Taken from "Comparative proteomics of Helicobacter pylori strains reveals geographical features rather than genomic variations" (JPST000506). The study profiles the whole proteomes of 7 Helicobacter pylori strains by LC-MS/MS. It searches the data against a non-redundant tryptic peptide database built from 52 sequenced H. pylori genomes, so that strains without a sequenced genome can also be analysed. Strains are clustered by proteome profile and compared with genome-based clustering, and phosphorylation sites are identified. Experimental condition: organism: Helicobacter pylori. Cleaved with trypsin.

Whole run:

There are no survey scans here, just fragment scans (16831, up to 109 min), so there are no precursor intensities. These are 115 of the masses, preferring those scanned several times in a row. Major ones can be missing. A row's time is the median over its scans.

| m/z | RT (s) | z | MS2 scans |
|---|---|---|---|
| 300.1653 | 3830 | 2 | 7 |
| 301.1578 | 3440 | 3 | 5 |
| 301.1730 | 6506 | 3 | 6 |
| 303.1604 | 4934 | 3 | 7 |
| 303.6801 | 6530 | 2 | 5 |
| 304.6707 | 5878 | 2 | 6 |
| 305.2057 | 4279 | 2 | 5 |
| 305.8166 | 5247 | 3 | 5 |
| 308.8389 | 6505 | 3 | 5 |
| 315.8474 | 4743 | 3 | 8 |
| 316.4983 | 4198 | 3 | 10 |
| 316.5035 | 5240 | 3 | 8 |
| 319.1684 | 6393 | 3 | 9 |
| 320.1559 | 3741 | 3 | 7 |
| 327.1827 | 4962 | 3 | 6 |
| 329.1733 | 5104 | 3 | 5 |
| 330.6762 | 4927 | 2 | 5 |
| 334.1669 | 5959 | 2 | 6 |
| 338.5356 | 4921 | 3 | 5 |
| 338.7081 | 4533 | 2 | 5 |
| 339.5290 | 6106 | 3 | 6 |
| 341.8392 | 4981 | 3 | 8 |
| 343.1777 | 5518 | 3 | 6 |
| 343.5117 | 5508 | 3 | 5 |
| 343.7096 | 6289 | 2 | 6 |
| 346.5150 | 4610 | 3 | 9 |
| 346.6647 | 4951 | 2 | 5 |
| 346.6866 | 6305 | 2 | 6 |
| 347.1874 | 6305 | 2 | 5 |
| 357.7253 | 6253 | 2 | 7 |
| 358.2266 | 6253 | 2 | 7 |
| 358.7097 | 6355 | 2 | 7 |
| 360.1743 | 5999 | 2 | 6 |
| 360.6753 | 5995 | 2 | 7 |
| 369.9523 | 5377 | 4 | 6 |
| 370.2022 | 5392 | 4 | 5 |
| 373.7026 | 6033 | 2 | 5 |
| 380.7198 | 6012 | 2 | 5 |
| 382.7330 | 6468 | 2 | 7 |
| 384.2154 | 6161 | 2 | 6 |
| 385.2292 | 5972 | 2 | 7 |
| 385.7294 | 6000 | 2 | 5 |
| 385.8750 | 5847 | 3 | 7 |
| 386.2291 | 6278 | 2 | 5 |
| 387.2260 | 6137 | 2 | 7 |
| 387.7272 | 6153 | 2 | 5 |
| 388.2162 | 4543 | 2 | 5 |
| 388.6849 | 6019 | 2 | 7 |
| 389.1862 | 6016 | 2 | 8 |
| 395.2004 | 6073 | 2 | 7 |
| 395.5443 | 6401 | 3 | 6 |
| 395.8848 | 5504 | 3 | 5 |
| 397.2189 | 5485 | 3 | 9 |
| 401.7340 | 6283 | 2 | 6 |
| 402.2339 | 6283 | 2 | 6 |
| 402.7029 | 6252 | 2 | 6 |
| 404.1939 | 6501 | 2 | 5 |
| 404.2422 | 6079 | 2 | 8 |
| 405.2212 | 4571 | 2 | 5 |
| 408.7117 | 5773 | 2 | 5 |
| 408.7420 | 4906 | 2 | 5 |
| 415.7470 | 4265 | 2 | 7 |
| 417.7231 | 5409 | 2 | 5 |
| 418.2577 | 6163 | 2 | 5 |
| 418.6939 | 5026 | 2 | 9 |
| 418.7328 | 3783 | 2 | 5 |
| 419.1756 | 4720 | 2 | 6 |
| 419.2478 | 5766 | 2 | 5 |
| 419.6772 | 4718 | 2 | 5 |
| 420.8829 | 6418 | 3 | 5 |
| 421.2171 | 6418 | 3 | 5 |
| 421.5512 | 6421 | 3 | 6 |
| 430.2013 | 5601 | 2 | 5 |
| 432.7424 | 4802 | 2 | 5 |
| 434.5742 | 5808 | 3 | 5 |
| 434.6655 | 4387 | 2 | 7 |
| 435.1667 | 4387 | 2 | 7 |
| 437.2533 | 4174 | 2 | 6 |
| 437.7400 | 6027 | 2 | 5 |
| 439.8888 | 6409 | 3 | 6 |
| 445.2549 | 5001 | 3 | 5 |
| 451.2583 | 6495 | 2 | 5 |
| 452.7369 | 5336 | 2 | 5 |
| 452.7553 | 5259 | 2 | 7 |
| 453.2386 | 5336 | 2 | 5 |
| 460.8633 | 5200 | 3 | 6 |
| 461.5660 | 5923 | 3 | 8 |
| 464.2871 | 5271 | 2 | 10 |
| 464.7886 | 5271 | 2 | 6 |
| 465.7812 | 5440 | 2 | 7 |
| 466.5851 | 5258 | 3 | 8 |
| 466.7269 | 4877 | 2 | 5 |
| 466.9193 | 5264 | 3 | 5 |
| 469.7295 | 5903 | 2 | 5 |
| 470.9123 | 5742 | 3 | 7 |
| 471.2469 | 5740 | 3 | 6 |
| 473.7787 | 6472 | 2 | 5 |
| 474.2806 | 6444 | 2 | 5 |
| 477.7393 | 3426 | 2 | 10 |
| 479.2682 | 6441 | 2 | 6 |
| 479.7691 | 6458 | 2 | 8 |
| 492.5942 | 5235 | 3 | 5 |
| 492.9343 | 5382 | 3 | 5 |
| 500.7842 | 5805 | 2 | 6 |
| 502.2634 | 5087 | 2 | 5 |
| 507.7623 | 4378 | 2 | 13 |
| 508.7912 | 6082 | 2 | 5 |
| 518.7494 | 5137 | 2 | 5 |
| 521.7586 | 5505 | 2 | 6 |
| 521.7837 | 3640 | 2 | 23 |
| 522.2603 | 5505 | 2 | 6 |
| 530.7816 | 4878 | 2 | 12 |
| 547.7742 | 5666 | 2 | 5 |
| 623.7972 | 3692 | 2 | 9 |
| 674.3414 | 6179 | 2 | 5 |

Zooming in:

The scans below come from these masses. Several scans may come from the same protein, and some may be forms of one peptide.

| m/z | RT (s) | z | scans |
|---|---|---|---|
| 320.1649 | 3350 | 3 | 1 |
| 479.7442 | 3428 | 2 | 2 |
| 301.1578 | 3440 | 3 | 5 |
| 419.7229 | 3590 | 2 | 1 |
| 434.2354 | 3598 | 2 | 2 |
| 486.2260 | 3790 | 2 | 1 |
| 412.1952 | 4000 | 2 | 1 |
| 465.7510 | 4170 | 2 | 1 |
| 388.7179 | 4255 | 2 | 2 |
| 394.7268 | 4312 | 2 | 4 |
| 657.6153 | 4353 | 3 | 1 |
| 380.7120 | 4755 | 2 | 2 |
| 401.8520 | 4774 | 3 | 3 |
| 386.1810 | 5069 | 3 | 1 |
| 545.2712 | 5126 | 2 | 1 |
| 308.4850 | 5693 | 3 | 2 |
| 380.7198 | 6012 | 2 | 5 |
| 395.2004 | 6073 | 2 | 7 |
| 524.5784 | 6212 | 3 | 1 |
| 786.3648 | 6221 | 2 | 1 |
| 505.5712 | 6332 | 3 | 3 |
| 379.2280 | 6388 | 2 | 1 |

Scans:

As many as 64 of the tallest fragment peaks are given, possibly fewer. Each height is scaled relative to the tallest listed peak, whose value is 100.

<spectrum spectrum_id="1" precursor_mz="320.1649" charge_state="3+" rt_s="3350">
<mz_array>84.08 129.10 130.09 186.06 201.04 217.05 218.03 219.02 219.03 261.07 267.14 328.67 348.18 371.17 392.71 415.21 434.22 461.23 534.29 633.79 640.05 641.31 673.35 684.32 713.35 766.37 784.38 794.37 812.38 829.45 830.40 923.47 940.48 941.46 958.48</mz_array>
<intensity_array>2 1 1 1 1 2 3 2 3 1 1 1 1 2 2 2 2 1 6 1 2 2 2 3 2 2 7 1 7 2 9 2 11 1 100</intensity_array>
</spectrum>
Explained peaks:
673.35,y6
829.45,y7 +R
684.32,b5
371.17,b6^2 +G
812.38,b7 +A
129.10,y1-H2O
794.37,b7-H2O
784.38,a7
958.48,prec
Peptide call: ERGFH(cam)GAK
Confidence: 30%
Alternatives: none
From: Urease subunit alpha (ureA, P14916), if the peptide is right

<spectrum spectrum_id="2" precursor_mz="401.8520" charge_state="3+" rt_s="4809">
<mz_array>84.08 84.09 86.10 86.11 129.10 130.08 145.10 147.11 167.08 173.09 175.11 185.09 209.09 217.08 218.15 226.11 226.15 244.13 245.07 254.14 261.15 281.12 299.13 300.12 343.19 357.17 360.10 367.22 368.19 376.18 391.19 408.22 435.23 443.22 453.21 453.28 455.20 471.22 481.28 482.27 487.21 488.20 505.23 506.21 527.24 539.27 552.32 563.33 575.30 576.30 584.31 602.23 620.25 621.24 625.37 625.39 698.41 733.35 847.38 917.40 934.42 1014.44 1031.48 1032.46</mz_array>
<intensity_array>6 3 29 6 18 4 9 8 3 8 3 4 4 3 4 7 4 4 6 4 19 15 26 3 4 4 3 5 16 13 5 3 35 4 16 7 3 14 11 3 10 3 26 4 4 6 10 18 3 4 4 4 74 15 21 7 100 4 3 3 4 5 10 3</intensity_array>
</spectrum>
Explained peaks:
261.15,y2 +NK
376.18,y3 +D
505.23,y4 +E
620.25,y5 +D
847.38,y7 +NI
934.42,y8 +S
1031.48,y9 +P
173.09,b2 +TA
471.22,b5 +PSN
584.31,b6 +I
244.13,y2-NH3
487.21,y4-H2O
488.20,y4-NH3
602.23,y5-H2O
917.40,y8-NH3
1014.44,y9-NH3
453.21,b5-H2O
145.10,a2
299.13,int PSN
360.10,int DED
86.10,imm. L/I
Peptide call: TAPSNIDEDNK
Confidence: 99%
Alternatives: none
From: Small ribosomal subunit protein uS3 (rpsC, Q9ZJR9)

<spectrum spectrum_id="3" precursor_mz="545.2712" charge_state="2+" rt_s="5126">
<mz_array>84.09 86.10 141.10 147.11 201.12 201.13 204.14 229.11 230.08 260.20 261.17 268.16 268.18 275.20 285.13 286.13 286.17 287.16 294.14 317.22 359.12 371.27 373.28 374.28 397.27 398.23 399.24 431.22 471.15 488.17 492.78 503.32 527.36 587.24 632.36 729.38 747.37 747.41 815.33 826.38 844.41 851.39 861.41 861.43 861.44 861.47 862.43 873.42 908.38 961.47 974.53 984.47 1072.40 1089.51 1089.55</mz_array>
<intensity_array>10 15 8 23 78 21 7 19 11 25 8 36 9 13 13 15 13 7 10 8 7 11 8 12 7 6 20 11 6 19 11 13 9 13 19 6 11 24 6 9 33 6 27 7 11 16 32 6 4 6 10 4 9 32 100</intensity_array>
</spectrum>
Explained peaks:
275.20,y2 +KK
374.28,y3 +V
503.32,y4 +E
632.36,y5 +E
747.37,y6 +D
861.43,y7 +N
431.22,y7^2
974.53,y8 +L
229.11,b2 +DL
587.24,b5 +NDE
815.33,b7 +EV
729.38,y6-H2O
844.41,y7-NH3
201.12,a2
1089.55,prec
86.10,imm. L/I
Peptide call: DLNDEEVKK
Confidence: 99%
Alternatives: none
From: Anthranilate phosphoribosyltransferase (trpD, P56737)

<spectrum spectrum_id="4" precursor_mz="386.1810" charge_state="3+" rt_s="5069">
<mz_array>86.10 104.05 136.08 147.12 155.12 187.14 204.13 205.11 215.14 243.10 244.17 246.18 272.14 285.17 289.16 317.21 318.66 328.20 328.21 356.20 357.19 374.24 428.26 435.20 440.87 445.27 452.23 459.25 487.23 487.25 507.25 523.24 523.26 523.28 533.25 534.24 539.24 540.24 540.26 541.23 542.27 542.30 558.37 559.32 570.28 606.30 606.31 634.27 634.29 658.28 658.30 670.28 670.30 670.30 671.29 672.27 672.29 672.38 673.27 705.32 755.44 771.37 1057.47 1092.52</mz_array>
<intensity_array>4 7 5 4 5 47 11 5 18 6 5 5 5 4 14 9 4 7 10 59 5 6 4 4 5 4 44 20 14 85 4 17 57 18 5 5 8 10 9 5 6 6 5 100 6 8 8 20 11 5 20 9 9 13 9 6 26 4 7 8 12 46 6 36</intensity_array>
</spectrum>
Explained peaks:
289.16,y2 +NR
452.23,y3 +Y
523.26,y4 +A
670.30,y5 +M(ox)
285.17,b3 +RGA
356.20,b4 +A
487.25,b5 +M
634.27,b6 +M(ox)
705.32,b7 +A
272.14,y2-NH3
435.20,y3-NH3
606.30,y5-CH4SO
570.28,b6-CH4SO
328.21,a4
459.25,a5
104.05,imm. M
136.08,imm. Y
Peptide call: RGAAMM(ox)AYNR
Confidence: 99%
Alternatives: none
From: Pyruvate ferredoxin oxidoreductase (porG, O30648)

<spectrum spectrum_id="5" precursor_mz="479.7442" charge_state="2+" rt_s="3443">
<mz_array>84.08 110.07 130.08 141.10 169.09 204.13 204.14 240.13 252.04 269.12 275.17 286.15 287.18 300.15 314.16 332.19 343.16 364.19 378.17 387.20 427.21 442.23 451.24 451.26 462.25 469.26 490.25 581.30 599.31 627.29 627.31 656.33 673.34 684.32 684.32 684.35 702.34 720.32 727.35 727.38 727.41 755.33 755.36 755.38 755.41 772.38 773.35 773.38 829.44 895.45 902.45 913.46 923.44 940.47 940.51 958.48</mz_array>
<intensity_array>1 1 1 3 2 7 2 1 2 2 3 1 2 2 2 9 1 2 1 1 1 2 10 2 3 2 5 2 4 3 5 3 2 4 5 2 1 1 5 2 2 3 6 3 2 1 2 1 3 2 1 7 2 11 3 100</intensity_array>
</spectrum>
Explained peaks: no ion series assigned
Peptide call: no peptide assigned

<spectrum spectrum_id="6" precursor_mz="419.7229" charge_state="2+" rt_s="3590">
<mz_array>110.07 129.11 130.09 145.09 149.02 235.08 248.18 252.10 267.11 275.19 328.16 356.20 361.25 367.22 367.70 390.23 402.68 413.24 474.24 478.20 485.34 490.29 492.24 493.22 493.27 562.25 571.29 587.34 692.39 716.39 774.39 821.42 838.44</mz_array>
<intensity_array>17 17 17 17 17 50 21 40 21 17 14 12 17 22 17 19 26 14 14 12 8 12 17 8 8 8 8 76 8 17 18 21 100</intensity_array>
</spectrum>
Explained peaks:
361.25,y3 +TLK
490.29,y4 +E
587.34,y5 +P
478.20,b4
130.09,y1-NH3
235.08,b2-NH3
838.44,prec
Peptide call: NHPETLK
Confidence: 50%
Alternatives: none
From: Type II restriction endonuclease (HGK51_07520, A0ABD7CEL3), if the peptide is right

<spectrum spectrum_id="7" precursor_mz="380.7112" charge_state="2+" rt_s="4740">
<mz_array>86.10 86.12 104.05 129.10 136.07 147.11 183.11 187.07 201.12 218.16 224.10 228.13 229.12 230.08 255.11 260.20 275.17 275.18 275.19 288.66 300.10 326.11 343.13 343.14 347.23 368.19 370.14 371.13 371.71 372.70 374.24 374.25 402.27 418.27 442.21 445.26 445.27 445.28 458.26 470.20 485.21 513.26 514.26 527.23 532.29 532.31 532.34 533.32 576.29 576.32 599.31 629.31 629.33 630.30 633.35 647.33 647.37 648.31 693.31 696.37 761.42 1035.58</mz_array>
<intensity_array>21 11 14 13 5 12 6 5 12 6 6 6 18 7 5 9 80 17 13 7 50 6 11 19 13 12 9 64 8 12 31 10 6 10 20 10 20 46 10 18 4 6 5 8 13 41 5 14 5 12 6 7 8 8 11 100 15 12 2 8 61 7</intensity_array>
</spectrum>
Explained peaks:
147.11,y1 +K
260.20,y2 +I
347.23,y3 +S
418.27,y4 +A
532.31,y5 +N
647.33,y6 +D
229.12,b2 +ID
629.33,y6-H2O
630.30,y6-NH3
371.71,prec-H2O^2
86.10,imm. L/I
Peptide call: IDNASIK
Confidence: 95%
Alternatives: none
From: DUF3971 domain-containing protein (HGK51_02880, A0ABD7CBS3)

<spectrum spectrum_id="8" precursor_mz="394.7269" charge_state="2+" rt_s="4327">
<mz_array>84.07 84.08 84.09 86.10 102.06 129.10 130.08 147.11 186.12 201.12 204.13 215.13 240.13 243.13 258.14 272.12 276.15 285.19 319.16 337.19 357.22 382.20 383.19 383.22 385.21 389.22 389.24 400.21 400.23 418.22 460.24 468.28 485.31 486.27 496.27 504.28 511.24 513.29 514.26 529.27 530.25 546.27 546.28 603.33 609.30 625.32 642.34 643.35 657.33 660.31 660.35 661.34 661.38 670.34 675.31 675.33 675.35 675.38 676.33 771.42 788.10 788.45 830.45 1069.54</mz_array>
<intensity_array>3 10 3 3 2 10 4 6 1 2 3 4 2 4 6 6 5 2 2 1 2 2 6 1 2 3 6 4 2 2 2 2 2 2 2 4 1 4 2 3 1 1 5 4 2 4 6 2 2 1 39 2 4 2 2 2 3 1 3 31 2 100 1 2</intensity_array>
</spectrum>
Explained peaks:
147.11,y1 +K
276.15,y2 +E
389.24,y3 +I
603.33,y5 +VD
660.35,y6 +G
186.12,b2 +KG
285.19,b3 +V
400.21,b4 +D
513.29,b5 +I
642.34,b6 +E
129.10,y1-H2O
130.08,y1-NH3
258.14,y2-H2O
382.20,b4-H2O
383.19,b4-NH3
496.27,b5-NH3
625.32,b6-NH3
272.12,int GVD
84.08,imm. K-NH3
86.10,imm. L/I
Peptide call: KGVDIEK
Confidence: 90%
Alternatives: KGVDLEK (prob. 10%)
From: Small ribosomal subunit protein uS3 (rpsC, Q9ZJR9)

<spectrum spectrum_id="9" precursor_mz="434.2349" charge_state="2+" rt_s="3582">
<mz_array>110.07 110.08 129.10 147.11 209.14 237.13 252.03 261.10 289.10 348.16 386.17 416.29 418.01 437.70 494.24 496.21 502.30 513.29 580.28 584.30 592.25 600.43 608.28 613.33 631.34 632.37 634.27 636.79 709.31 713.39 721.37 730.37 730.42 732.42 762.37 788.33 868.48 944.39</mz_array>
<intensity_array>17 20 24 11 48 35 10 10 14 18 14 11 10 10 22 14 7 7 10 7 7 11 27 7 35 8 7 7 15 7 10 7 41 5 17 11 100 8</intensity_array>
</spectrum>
Explained peaks:
147.11,y1 +K
502.30,y4 +QNL
631.34,y5 +E
730.42,y6 +V
237.13,b2 +HV
494.24,b4 +EQ
608.28,b5 +N
721.37,b6 +L
129.10,y1-H2O
613.33,y5-H2O
713.39,y6-NH3
209.14,a2
Peptide call: HVEQNLK
Confidence: 99%
Alternatives: none
From: Colicin V production protein (HPATCC43504_00378, A0AAD1DA71)

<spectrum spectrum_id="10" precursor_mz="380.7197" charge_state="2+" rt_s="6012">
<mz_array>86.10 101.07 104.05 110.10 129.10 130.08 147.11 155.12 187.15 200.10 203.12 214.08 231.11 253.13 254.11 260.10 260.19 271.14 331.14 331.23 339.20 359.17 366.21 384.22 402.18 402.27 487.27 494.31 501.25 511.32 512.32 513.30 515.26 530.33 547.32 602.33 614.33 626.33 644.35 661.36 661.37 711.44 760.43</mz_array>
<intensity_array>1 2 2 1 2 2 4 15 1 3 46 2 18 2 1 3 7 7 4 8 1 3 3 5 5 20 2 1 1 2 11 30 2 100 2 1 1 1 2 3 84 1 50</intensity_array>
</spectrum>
Explained peaks:
147.11,y1 +K
260.19,y2 +L
331.23,y3 +A
402.27,y4 +A
530.33,y5 +Q
661.37,y6 +M
231.11,b2 +VM
359.17,b3 +Q
501.25,b5 +AA
614.33,b6 +L
129.10,y1-H2O
513.30,y5-NH3
644.35,y6-NH3
203.12,a2
760.43,prec
260.10,int MQ
271.14,int QAA
331.14,int MQA
384.22,int QAAL
402.18,int MQAA
86.10,imm. L/I
101.07,imm. Q
104.05,imm. M
Peptide call: VMQAALK
Confidence: 99%
Alternatives: none
From: Small ribosomal subunit protein uS3 (rpsC, Q9ZJR9)

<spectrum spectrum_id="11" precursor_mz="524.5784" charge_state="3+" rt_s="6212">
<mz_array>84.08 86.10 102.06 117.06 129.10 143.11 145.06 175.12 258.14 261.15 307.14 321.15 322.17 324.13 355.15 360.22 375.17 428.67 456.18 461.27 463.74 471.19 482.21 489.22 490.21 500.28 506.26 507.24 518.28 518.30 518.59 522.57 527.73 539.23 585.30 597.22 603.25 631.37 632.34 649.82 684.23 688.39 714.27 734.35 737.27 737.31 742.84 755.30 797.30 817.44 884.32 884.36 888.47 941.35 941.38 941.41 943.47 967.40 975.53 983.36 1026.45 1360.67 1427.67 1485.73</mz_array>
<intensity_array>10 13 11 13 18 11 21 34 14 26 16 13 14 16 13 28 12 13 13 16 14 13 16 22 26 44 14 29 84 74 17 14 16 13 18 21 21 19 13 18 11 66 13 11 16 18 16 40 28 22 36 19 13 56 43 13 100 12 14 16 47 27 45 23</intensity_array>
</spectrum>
Explained peaks:
360.22,y3 +VNK
461.27,y4 +T
518.28,y5 +G
631.37,y6 +L
688.39,y7 +G
817.44,y8 +E
755.30,b7
884.32,b8 +E
941.35,b9 +G
471.19,b9^2
527.73,b10^2 +L
500.28,y5-H2O
737.27,b7-H2O
518.59,prec-H2O^3
84.08,imm. K-NH3
86.10,imm. L/I
Peptide call: NGEEHSTEGLGTVNK
Confidence: 90%
Alternatives: none
From: a variant or close relative of Hemolysin (F7218_05725, A0A1Q2RUL0)

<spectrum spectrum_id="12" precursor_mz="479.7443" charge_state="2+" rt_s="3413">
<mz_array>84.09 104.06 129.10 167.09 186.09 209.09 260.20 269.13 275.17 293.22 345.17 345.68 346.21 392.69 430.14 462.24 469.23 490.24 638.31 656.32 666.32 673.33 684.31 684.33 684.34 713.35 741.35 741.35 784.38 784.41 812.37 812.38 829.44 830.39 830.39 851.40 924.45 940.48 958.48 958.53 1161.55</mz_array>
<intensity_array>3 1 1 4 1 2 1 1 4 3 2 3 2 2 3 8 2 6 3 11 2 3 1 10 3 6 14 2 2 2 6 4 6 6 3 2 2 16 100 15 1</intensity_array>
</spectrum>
Explained peaks:
275.17,y3 +GAK
673.33,y6 +GFH(cam)
829.44,y7 +R
490.24,b4
684.33,b5 +H(cam)
741.35,b6 +G
812.38,b7 +A
129.10,y1-H2O
656.32,y6-NH3
269.13,b2-NH3
666.32,b5-H2O
713.35,a6
958.48,prec
Peptide call: ERGFH(cam)GAK
Confidence: 90%
Alternatives: none
From: Urease subunit alpha (ureA, P14916)

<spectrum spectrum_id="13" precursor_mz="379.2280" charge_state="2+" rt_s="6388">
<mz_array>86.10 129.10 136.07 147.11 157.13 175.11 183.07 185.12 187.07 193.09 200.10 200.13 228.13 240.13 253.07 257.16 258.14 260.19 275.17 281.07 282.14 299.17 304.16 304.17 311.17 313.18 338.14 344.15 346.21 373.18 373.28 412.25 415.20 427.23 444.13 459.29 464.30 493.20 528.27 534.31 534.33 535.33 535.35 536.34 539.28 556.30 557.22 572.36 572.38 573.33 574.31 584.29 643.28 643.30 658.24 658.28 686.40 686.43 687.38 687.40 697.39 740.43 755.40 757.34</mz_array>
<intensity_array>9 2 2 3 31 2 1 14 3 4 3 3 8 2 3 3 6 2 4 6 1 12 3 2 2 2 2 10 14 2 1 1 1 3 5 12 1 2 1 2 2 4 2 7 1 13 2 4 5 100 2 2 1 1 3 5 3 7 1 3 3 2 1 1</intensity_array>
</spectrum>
Explained peaks:
275.17,y2 +QK
346.21,y3 +A
459.29,y4 +L
573.33,y5 +N
686.43,y6 +I
299.17,b3 +AIN
412.25,b4 +L
257.16,y2-H2O
258.14,y2-NH3
556.30,y5-NH3
282.14,b3-NH3
313.18,int LAQ
427.23,int NLAQ
86.10,imm. L/I
Peptide call: AINLAQK
Confidence: 65%
Alternatives: ALNLAQK (prob. 35%)
From: mannose-1-phosphate guanylyltransferase (algA, A0AAD1G3B7)

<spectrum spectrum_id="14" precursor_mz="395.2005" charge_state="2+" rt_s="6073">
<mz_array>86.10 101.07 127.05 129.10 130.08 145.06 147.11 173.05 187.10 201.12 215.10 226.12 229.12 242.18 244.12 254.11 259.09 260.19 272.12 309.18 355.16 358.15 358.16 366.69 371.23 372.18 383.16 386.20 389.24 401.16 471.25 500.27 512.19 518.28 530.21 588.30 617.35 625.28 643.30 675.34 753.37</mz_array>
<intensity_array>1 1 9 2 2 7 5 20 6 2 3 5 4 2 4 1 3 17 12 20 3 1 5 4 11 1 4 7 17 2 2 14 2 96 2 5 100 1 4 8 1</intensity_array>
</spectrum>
Explained peaks:
147.11,y1 +K
260.19,y2 +L
389.24,y3 +E
518.28,y4 +E
617.35,y5 +V
309.18,y5^2
366.69,y6^2 +D
173.05,b2 +GD
272.12,b3 +V
401.16,b4 +E
530.21,b5 +E
643.30,b6 +L
130.08,y1-NH3
242.18,y2-H2O
371.23,y3-H2O
500.27,y4-H2O
254.11,b3-H2O
383.16,b4-H2O
512.19,b5-H2O
625.28,b6-H2O
145.06,a2
386.20,prec-H2O^2
215.10,int DV
229.12,int VE
358.16,int VEE
471.25,int VEEL
86.10,imm. L/I
Peptide call: GDVEELK
Confidence: 99%
Alternatives: none
From: Hemolysin (F7218_05725, A0A1Q2RUL0)

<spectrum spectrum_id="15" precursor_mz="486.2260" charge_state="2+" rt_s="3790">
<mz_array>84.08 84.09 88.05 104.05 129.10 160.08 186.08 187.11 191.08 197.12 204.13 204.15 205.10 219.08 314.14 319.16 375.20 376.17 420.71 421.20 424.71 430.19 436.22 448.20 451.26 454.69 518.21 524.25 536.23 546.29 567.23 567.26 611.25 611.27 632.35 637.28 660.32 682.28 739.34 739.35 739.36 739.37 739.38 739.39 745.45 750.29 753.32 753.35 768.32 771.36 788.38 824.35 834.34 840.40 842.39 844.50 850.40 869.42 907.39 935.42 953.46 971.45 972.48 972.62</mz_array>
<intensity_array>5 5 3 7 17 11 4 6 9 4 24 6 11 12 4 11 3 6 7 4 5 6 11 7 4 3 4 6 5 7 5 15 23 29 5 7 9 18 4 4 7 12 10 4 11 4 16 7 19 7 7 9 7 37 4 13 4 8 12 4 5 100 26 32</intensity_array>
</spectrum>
Explained peaks:
204.13,y2 +GK
319.16,y3 +D
448.20,y4 +E
611.27,y5 +Y
739.36,y6 +K
840.40,y7 +T
420.71,y7^2
524.25,b4
768.32,b6 +ED
129.10,y1-H2O
187.11,y2-NH3
430.19,y4-H2O
750.29,b6-H2O
205.10,a2
421.20,int KYE
536.23,int KYED
104.05,imm. M
Peptide call: MTKYEDGK
Confidence: 99%
Alternatives: none
From: Polyisoprenoid-binding protein (HK440_07125, A0A0J8GYW4)

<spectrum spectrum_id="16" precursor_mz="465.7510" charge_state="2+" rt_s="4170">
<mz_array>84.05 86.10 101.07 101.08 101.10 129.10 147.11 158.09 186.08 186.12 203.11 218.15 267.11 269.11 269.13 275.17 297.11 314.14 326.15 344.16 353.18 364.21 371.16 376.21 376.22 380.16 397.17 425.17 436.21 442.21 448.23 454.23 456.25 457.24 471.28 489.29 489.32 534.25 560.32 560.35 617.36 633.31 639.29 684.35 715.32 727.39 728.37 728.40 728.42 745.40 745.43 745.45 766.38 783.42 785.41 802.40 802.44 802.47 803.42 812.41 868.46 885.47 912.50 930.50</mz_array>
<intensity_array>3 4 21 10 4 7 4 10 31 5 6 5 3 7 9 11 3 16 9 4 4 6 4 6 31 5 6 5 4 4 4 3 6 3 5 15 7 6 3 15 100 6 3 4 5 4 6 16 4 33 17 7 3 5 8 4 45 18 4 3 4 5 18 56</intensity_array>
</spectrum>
Explained peaks:
218.15,y2 +AK
275.17,y3 +G
376.22,y4 +T
489.29,y5 +I
560.35,y6 +A
617.36,y7 +G
745.43,y8 +Q
802.44,y9 +G
186.08,b2 +(cam)-AG
314.14,b3 +Q
371.16,b4 +G
442.21,b5 +A
129.10,y1-H2O
471.28,y5-H2O
728.40,y8-NH3
364.21,y8-H2O^2
785.41,y9-NH3
297.11,b3-NH3
425.17,b5-NH3
766.38,b9-H2O
101.07,a1
457.24,prec-NH3^2
Peptide call: (cam)-AGQGAITGAK
Confidence: 85%
Alternatives: none
From: Pyruvate ferredoxin oxidoreductase (porG, O30648)

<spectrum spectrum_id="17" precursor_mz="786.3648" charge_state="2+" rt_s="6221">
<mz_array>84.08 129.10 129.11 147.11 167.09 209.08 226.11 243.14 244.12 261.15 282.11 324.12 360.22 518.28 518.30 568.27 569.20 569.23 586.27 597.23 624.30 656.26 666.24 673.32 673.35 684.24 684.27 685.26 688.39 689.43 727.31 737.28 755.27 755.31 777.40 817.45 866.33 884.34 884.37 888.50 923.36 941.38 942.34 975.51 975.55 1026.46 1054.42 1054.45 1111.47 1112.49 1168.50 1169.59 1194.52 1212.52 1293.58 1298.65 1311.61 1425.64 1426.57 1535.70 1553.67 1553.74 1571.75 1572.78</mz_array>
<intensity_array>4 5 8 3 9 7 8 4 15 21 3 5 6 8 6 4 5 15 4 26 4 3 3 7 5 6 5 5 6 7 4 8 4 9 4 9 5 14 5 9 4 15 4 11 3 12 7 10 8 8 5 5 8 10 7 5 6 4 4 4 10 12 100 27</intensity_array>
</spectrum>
The same neutral mass as scan 11, at another charge and at about the same time. The peaks in common include scan 11's b8, y5, y7 and y8.
Explained peaks:
147.11,y1 +K
518.28,y5
688.39,y7 +GL
817.45,y8 +E
884.34,b8
941.38,b9 +G
1054.45,b10 +L
1111.47,b11 +G
1212.52,b12 +T
1311.61,b13 +V
1425.64,b14 +N
737.28,b7-H2O
866.33,b8-H2O
923.36,b9-H2O
1194.52,b12-H2O
1293.58,b13-H2O
1026.46,a10
Peptide call: NGEEHSTEGLGTVNK
Confidence: 99%
Alternatives: none
From: a variant or close relative of Hemolysin (F7218_05725, A0A1Q2RUL0)

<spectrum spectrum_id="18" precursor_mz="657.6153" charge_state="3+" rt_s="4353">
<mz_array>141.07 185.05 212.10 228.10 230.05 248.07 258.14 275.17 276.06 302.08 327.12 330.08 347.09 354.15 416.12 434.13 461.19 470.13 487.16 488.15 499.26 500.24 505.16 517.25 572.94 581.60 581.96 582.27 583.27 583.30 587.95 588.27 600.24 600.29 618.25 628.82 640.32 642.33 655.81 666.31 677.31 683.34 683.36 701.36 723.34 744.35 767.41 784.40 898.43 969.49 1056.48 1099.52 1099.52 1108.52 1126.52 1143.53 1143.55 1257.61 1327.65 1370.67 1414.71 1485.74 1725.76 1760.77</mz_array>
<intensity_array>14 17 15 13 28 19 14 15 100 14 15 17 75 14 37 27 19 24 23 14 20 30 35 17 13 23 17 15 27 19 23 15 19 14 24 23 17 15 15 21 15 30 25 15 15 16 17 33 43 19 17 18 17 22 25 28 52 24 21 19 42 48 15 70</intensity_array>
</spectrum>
Explained peaks:
275.17,y2 +QK
276.06,b2 +C(cam)D
347.09,b3 +A
434.13,b4 +S
505.16,b5 +A
618.25,b6 +I
258.14,y2-NH3
499.26,y4-H2O
500.24,y4-NH3
416.12,b4-H2O
487.16,b5-H2O
600.24,b6-H2O
248.07,a2
Peptide call: C(cam)DASAISSANMM(ox)TPQNQK at M+1
Confidence: 45%
Alternatives: C(cam)DASAISSANM(ox)MTPQNQK at M+1 (prob. 40%)
From: SabA N-terminal extracellular adhesion domain-containing protein (BB413_06415, A0A2A6XFS6)

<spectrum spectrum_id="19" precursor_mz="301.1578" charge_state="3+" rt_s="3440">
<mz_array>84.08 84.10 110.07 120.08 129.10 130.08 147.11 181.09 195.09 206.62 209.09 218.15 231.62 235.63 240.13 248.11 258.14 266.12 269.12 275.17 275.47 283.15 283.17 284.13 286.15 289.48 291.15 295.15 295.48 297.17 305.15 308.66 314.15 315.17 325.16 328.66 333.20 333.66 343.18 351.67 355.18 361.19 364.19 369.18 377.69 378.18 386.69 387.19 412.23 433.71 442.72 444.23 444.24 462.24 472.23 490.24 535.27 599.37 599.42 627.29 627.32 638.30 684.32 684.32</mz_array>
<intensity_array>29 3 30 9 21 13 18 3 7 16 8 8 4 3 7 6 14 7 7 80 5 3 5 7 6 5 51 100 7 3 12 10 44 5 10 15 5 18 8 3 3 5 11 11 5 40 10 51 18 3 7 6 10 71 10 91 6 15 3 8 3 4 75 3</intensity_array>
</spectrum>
Against scan 12, this peptide measures about 57.02 Da lighter. Shared peaks include that scan's b4 and y3. Shifted by that mass: that scan's b5 to 627.29, b6 to 684.32.
Explained peaks:
147.11,y1 +K
218.15,y2 +A
275.17,y3 +G
412.23,y4 +H
206.62,y4^2
308.66,y6^2 +GF
286.15,b2 +ER
490.24,b4 +GF
627.29,b5 +H
314.15,b5^2
684.32,b6 +G
378.18,b7^2 +A
129.10,y1-H2O
130.08,y1-NH3
258.14,y3-NH3
269.12,b2-NH3
325.16,b3-H2O
472.23,b4-H2O
305.15,b5-H2O^2
333.66,b6-H2O^2
369.18,b7-H2O^2
315.17,a3
462.24,a4
295.15,prec-H2O^3
295.48,prec-NH3^3
195.09,int HG
266.12,int HGA
361.19,int RGF
110.07,imm. H
120.08,imm. F
Peptide call: ERGFHGAK
Confidence: 99%
Alternatives: none
From: Urease subunit alpha (ureA, P14916)

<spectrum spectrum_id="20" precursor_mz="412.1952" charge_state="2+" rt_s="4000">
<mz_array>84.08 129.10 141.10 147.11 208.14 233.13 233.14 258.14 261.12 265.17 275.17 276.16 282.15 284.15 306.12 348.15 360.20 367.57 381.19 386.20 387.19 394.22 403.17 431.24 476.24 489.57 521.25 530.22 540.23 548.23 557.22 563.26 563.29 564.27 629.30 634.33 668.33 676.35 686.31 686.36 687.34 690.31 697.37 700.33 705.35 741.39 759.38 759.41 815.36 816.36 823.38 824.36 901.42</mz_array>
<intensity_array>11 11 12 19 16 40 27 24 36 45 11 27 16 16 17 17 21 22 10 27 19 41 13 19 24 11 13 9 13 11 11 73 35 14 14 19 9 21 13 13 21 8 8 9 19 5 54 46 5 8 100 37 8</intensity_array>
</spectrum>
Explained peaks:
147.11,y1 +K
276.16,y2 +E
476.24,y4 +AE
563.26,y5 +S
676.35,y6 +L
261.12,b2 +M(ox)L
548.23,b5 +SAE
129.10,y1-H2O
258.14,y2-H2O
387.19,y3-H2O
530.22,b5-H2O
823.38,prec
84.08,imm. K-NH3
Peptide call: M(ox)LSAEEK
Confidence: 99%
Alternatives: none
From: Hemoglobin fetal subunit beta (P02081, Bos taurus) (or a close relative), a common contaminant

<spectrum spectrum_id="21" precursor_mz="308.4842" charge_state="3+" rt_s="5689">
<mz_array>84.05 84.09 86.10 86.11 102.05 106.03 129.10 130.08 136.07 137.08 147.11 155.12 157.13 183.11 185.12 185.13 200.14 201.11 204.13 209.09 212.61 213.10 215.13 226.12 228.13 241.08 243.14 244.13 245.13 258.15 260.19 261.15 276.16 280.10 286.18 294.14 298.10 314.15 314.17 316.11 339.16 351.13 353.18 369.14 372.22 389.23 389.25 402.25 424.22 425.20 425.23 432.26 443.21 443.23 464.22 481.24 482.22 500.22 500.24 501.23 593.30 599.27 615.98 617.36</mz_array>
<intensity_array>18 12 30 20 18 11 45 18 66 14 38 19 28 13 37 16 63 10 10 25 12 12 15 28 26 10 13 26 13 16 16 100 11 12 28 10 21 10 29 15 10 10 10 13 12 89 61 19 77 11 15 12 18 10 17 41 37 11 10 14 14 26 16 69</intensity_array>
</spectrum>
Explained peaks:
261.15,y2 +NK
424.22,y3 +Y
481.24,y4 +G
314.17,b3 +ALE
443.21,b4 +E
500.24,b5 +G
129.10,y1-H2O
130.08,y1-NH3
244.13,y2-NH3
464.22,y4-NH3
425.20,b4-H2O
482.22,b5-H2O
84.05,imm. E-H2O
86.10,imm. L/I
Peptide call: ALEEGYNK
Confidence: 85%
Alternatives: none
From: tRNA 2-thiocytidine(32) synthetase TtcA (B0X69_00150, A0A4Y4XCN1)

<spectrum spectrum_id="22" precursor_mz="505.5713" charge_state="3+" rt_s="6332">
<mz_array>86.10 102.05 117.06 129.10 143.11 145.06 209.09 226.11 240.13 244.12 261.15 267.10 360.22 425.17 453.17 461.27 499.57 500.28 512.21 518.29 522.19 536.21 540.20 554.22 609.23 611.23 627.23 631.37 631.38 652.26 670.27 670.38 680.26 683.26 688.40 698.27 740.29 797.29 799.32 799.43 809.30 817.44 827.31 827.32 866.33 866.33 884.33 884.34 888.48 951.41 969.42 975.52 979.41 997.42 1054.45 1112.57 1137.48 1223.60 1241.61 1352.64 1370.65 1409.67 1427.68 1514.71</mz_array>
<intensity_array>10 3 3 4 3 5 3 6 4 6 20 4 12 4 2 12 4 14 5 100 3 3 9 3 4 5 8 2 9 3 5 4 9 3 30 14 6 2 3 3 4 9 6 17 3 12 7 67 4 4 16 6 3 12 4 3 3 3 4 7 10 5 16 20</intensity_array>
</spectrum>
Explained peaks:
261.15,y2 +NK
360.22,y3 +V
461.27,y4 +T
518.29,y5 +G
631.38,y6 +L
688.40,y7 +G
817.44,y8 +E
888.48,y9 +A
975.52,y10 +S
1112.57,y11 +H
1241.61,y12 +E
1370.65,y13 +E
1427.68,y14 +G
540.20,b5
627.23,b6 +S
698.27,b7 +A
827.32,b8 +E
884.34,b9 +G
997.42,b10 +L
1054.45,b11 +G
244.12,y2-NH3
500.28,y5-H2O
670.38,y7-H2O
799.43,y8-H2O
1223.60,y12-H2O
1352.64,y13-H2O
1409.67,y14-H2O
522.19,b5-H2O
609.23,b6-H2O
680.26,b7-H2O
809.30,b8-H2O
866.33,b9-H2O
979.41,b10-H2O
1137.48,b12-H2O
512.21,a5
799.32,a8
969.42,a10
499.57,prec-H2O^3
1514.71,prec
453.17,int GEEH
86.10,imm. L/I
102.05,imm. E
Peptide call: SGEEHSAEGLGTVNK
Confidence: 99%
Alternatives: none
From: Hemolysin (F7218_05725, A0A1Q2RUL0)

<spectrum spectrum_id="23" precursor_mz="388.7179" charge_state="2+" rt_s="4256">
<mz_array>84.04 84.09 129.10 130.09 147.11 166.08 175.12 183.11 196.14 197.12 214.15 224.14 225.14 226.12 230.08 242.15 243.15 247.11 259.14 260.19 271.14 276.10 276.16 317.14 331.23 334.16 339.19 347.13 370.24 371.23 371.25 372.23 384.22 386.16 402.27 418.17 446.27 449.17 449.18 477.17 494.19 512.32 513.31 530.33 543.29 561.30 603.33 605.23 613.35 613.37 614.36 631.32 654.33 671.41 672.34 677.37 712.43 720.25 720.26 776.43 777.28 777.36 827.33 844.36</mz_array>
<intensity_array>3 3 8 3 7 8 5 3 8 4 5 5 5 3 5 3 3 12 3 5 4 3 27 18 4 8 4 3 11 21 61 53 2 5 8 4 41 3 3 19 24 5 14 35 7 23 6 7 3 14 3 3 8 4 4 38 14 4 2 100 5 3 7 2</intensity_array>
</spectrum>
Relative to scan 10, the neutral mass is about 16.00 Da heavier. Shared peaks include scan 10's y2, y3, y4 and y5. Moved by the same mass: scan 10's b2 to 247.11, y6 to 677.37.
Explained peaks:
260.19,y2 +LK
331.23,y3 +A
402.27,y4 +A
530.33,y5 +Q
677.37,y6 +M(ox)
339.19,y6^2
247.11,b2 +VM(ox)
129.10,y1-H2O
130.09,y1-NH3
513.31,y5-NH3
776.43,prec
84.04,imm. Q-NH3
Peptide call: VM(ox)QAALK
Confidence: 99%
Alternatives: none
From: Small ribosomal subunit protein uS3 (rpsC, Q9ZJR9)

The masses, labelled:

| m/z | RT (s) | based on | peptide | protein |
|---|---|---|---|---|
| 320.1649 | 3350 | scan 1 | ERGFH(cam)GAK (only a guess) | ureA, if the peptide is right |
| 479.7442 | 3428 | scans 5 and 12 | ERGFH(cam)GAK | ureA |
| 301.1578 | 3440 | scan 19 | ERGFHGAK | ureA |
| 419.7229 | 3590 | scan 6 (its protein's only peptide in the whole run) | NHPETLK (uncertain) | Type II restriction endonuclease (A0ABD7CEL3), if the peptide is right (rests on one peptide) |
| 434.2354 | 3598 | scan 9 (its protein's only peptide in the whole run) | HVEQNLK | Colicin V production protein (A0AAD1DA71) (rests on one peptide) |
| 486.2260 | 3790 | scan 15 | MTKYEDGK | Polyisoprenoid-binding protein (A0A0J8GYW4) |
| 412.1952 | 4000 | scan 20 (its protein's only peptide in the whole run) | M(ox)LSAEEK | Hemoglobin fetal subunit beta (P02081) of Bos taurus (or a close relative), a contaminant (rests on one peptide) |
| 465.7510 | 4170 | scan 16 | (cam)-AGQGAITGAK | porG |
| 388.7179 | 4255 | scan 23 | VM(ox)QAALK | rpsC |
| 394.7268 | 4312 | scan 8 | KGVDIEK | rpsC |
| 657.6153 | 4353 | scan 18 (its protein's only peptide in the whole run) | C(cam)DASAISSANMM(ox)TPQNQK at M+1 (site uncertain) | SabA N-terminal extracellular adhesion domain-containing protein (A0A2A6XFS6) (rests on one peptide) |
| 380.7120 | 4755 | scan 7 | IDNASIK | DUF3971 domain-containing protein (A0ABD7CBS3) |
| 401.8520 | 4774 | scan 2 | TAPSNIDEDNK | rpsC |
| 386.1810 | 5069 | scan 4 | RGAAMM(ox)AYNR | porG |
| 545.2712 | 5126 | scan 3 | DLNDEEVKK | trpD |
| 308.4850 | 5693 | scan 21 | ALEEGYNK | tRNA 2-thiocytidine(32) synthetase TtcA (A0A4Y4XCN1) |
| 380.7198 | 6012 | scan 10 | VMQAALK | rpsC |
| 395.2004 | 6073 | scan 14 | GDVEELK | Hemolysin (A0A1Q2RUL0) |
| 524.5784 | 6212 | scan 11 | NGEEHSTEGLGTVNK | a variant or close relative of Hemolysin (A0A1Q2RUL0) |
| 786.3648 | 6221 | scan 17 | NGEEHSTEGLGTVNK | a variant or close relative of Hemolysin (A0A1Q2RUL0) |
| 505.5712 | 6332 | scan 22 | SGEEHSAEGLGTVNK | Hemolysin (A0A1Q2RUL0) |
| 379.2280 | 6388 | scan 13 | AINLAQK (I or L uncertain) | algA |

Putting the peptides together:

- Scans 2, 8, 10 and 23: 3 peptides of Small ribosomal subunit protein uS3 (rpsC, Q9ZJR9). These scans cover residues 28-38, 80-86 and 137-143 of its 234 residues.
- Scans 4 and 16: 2 peptides of Pyruvate ferredoxin oxidoreductase (porG, O30648). These scans cover residues 10-19 and 43-52 of its 186 residues.
- Scans 11, 14, 17 and 22: 3 peptides of Hemolysin (F7218_05725, A0A1Q2RUL0) or of its close relatives.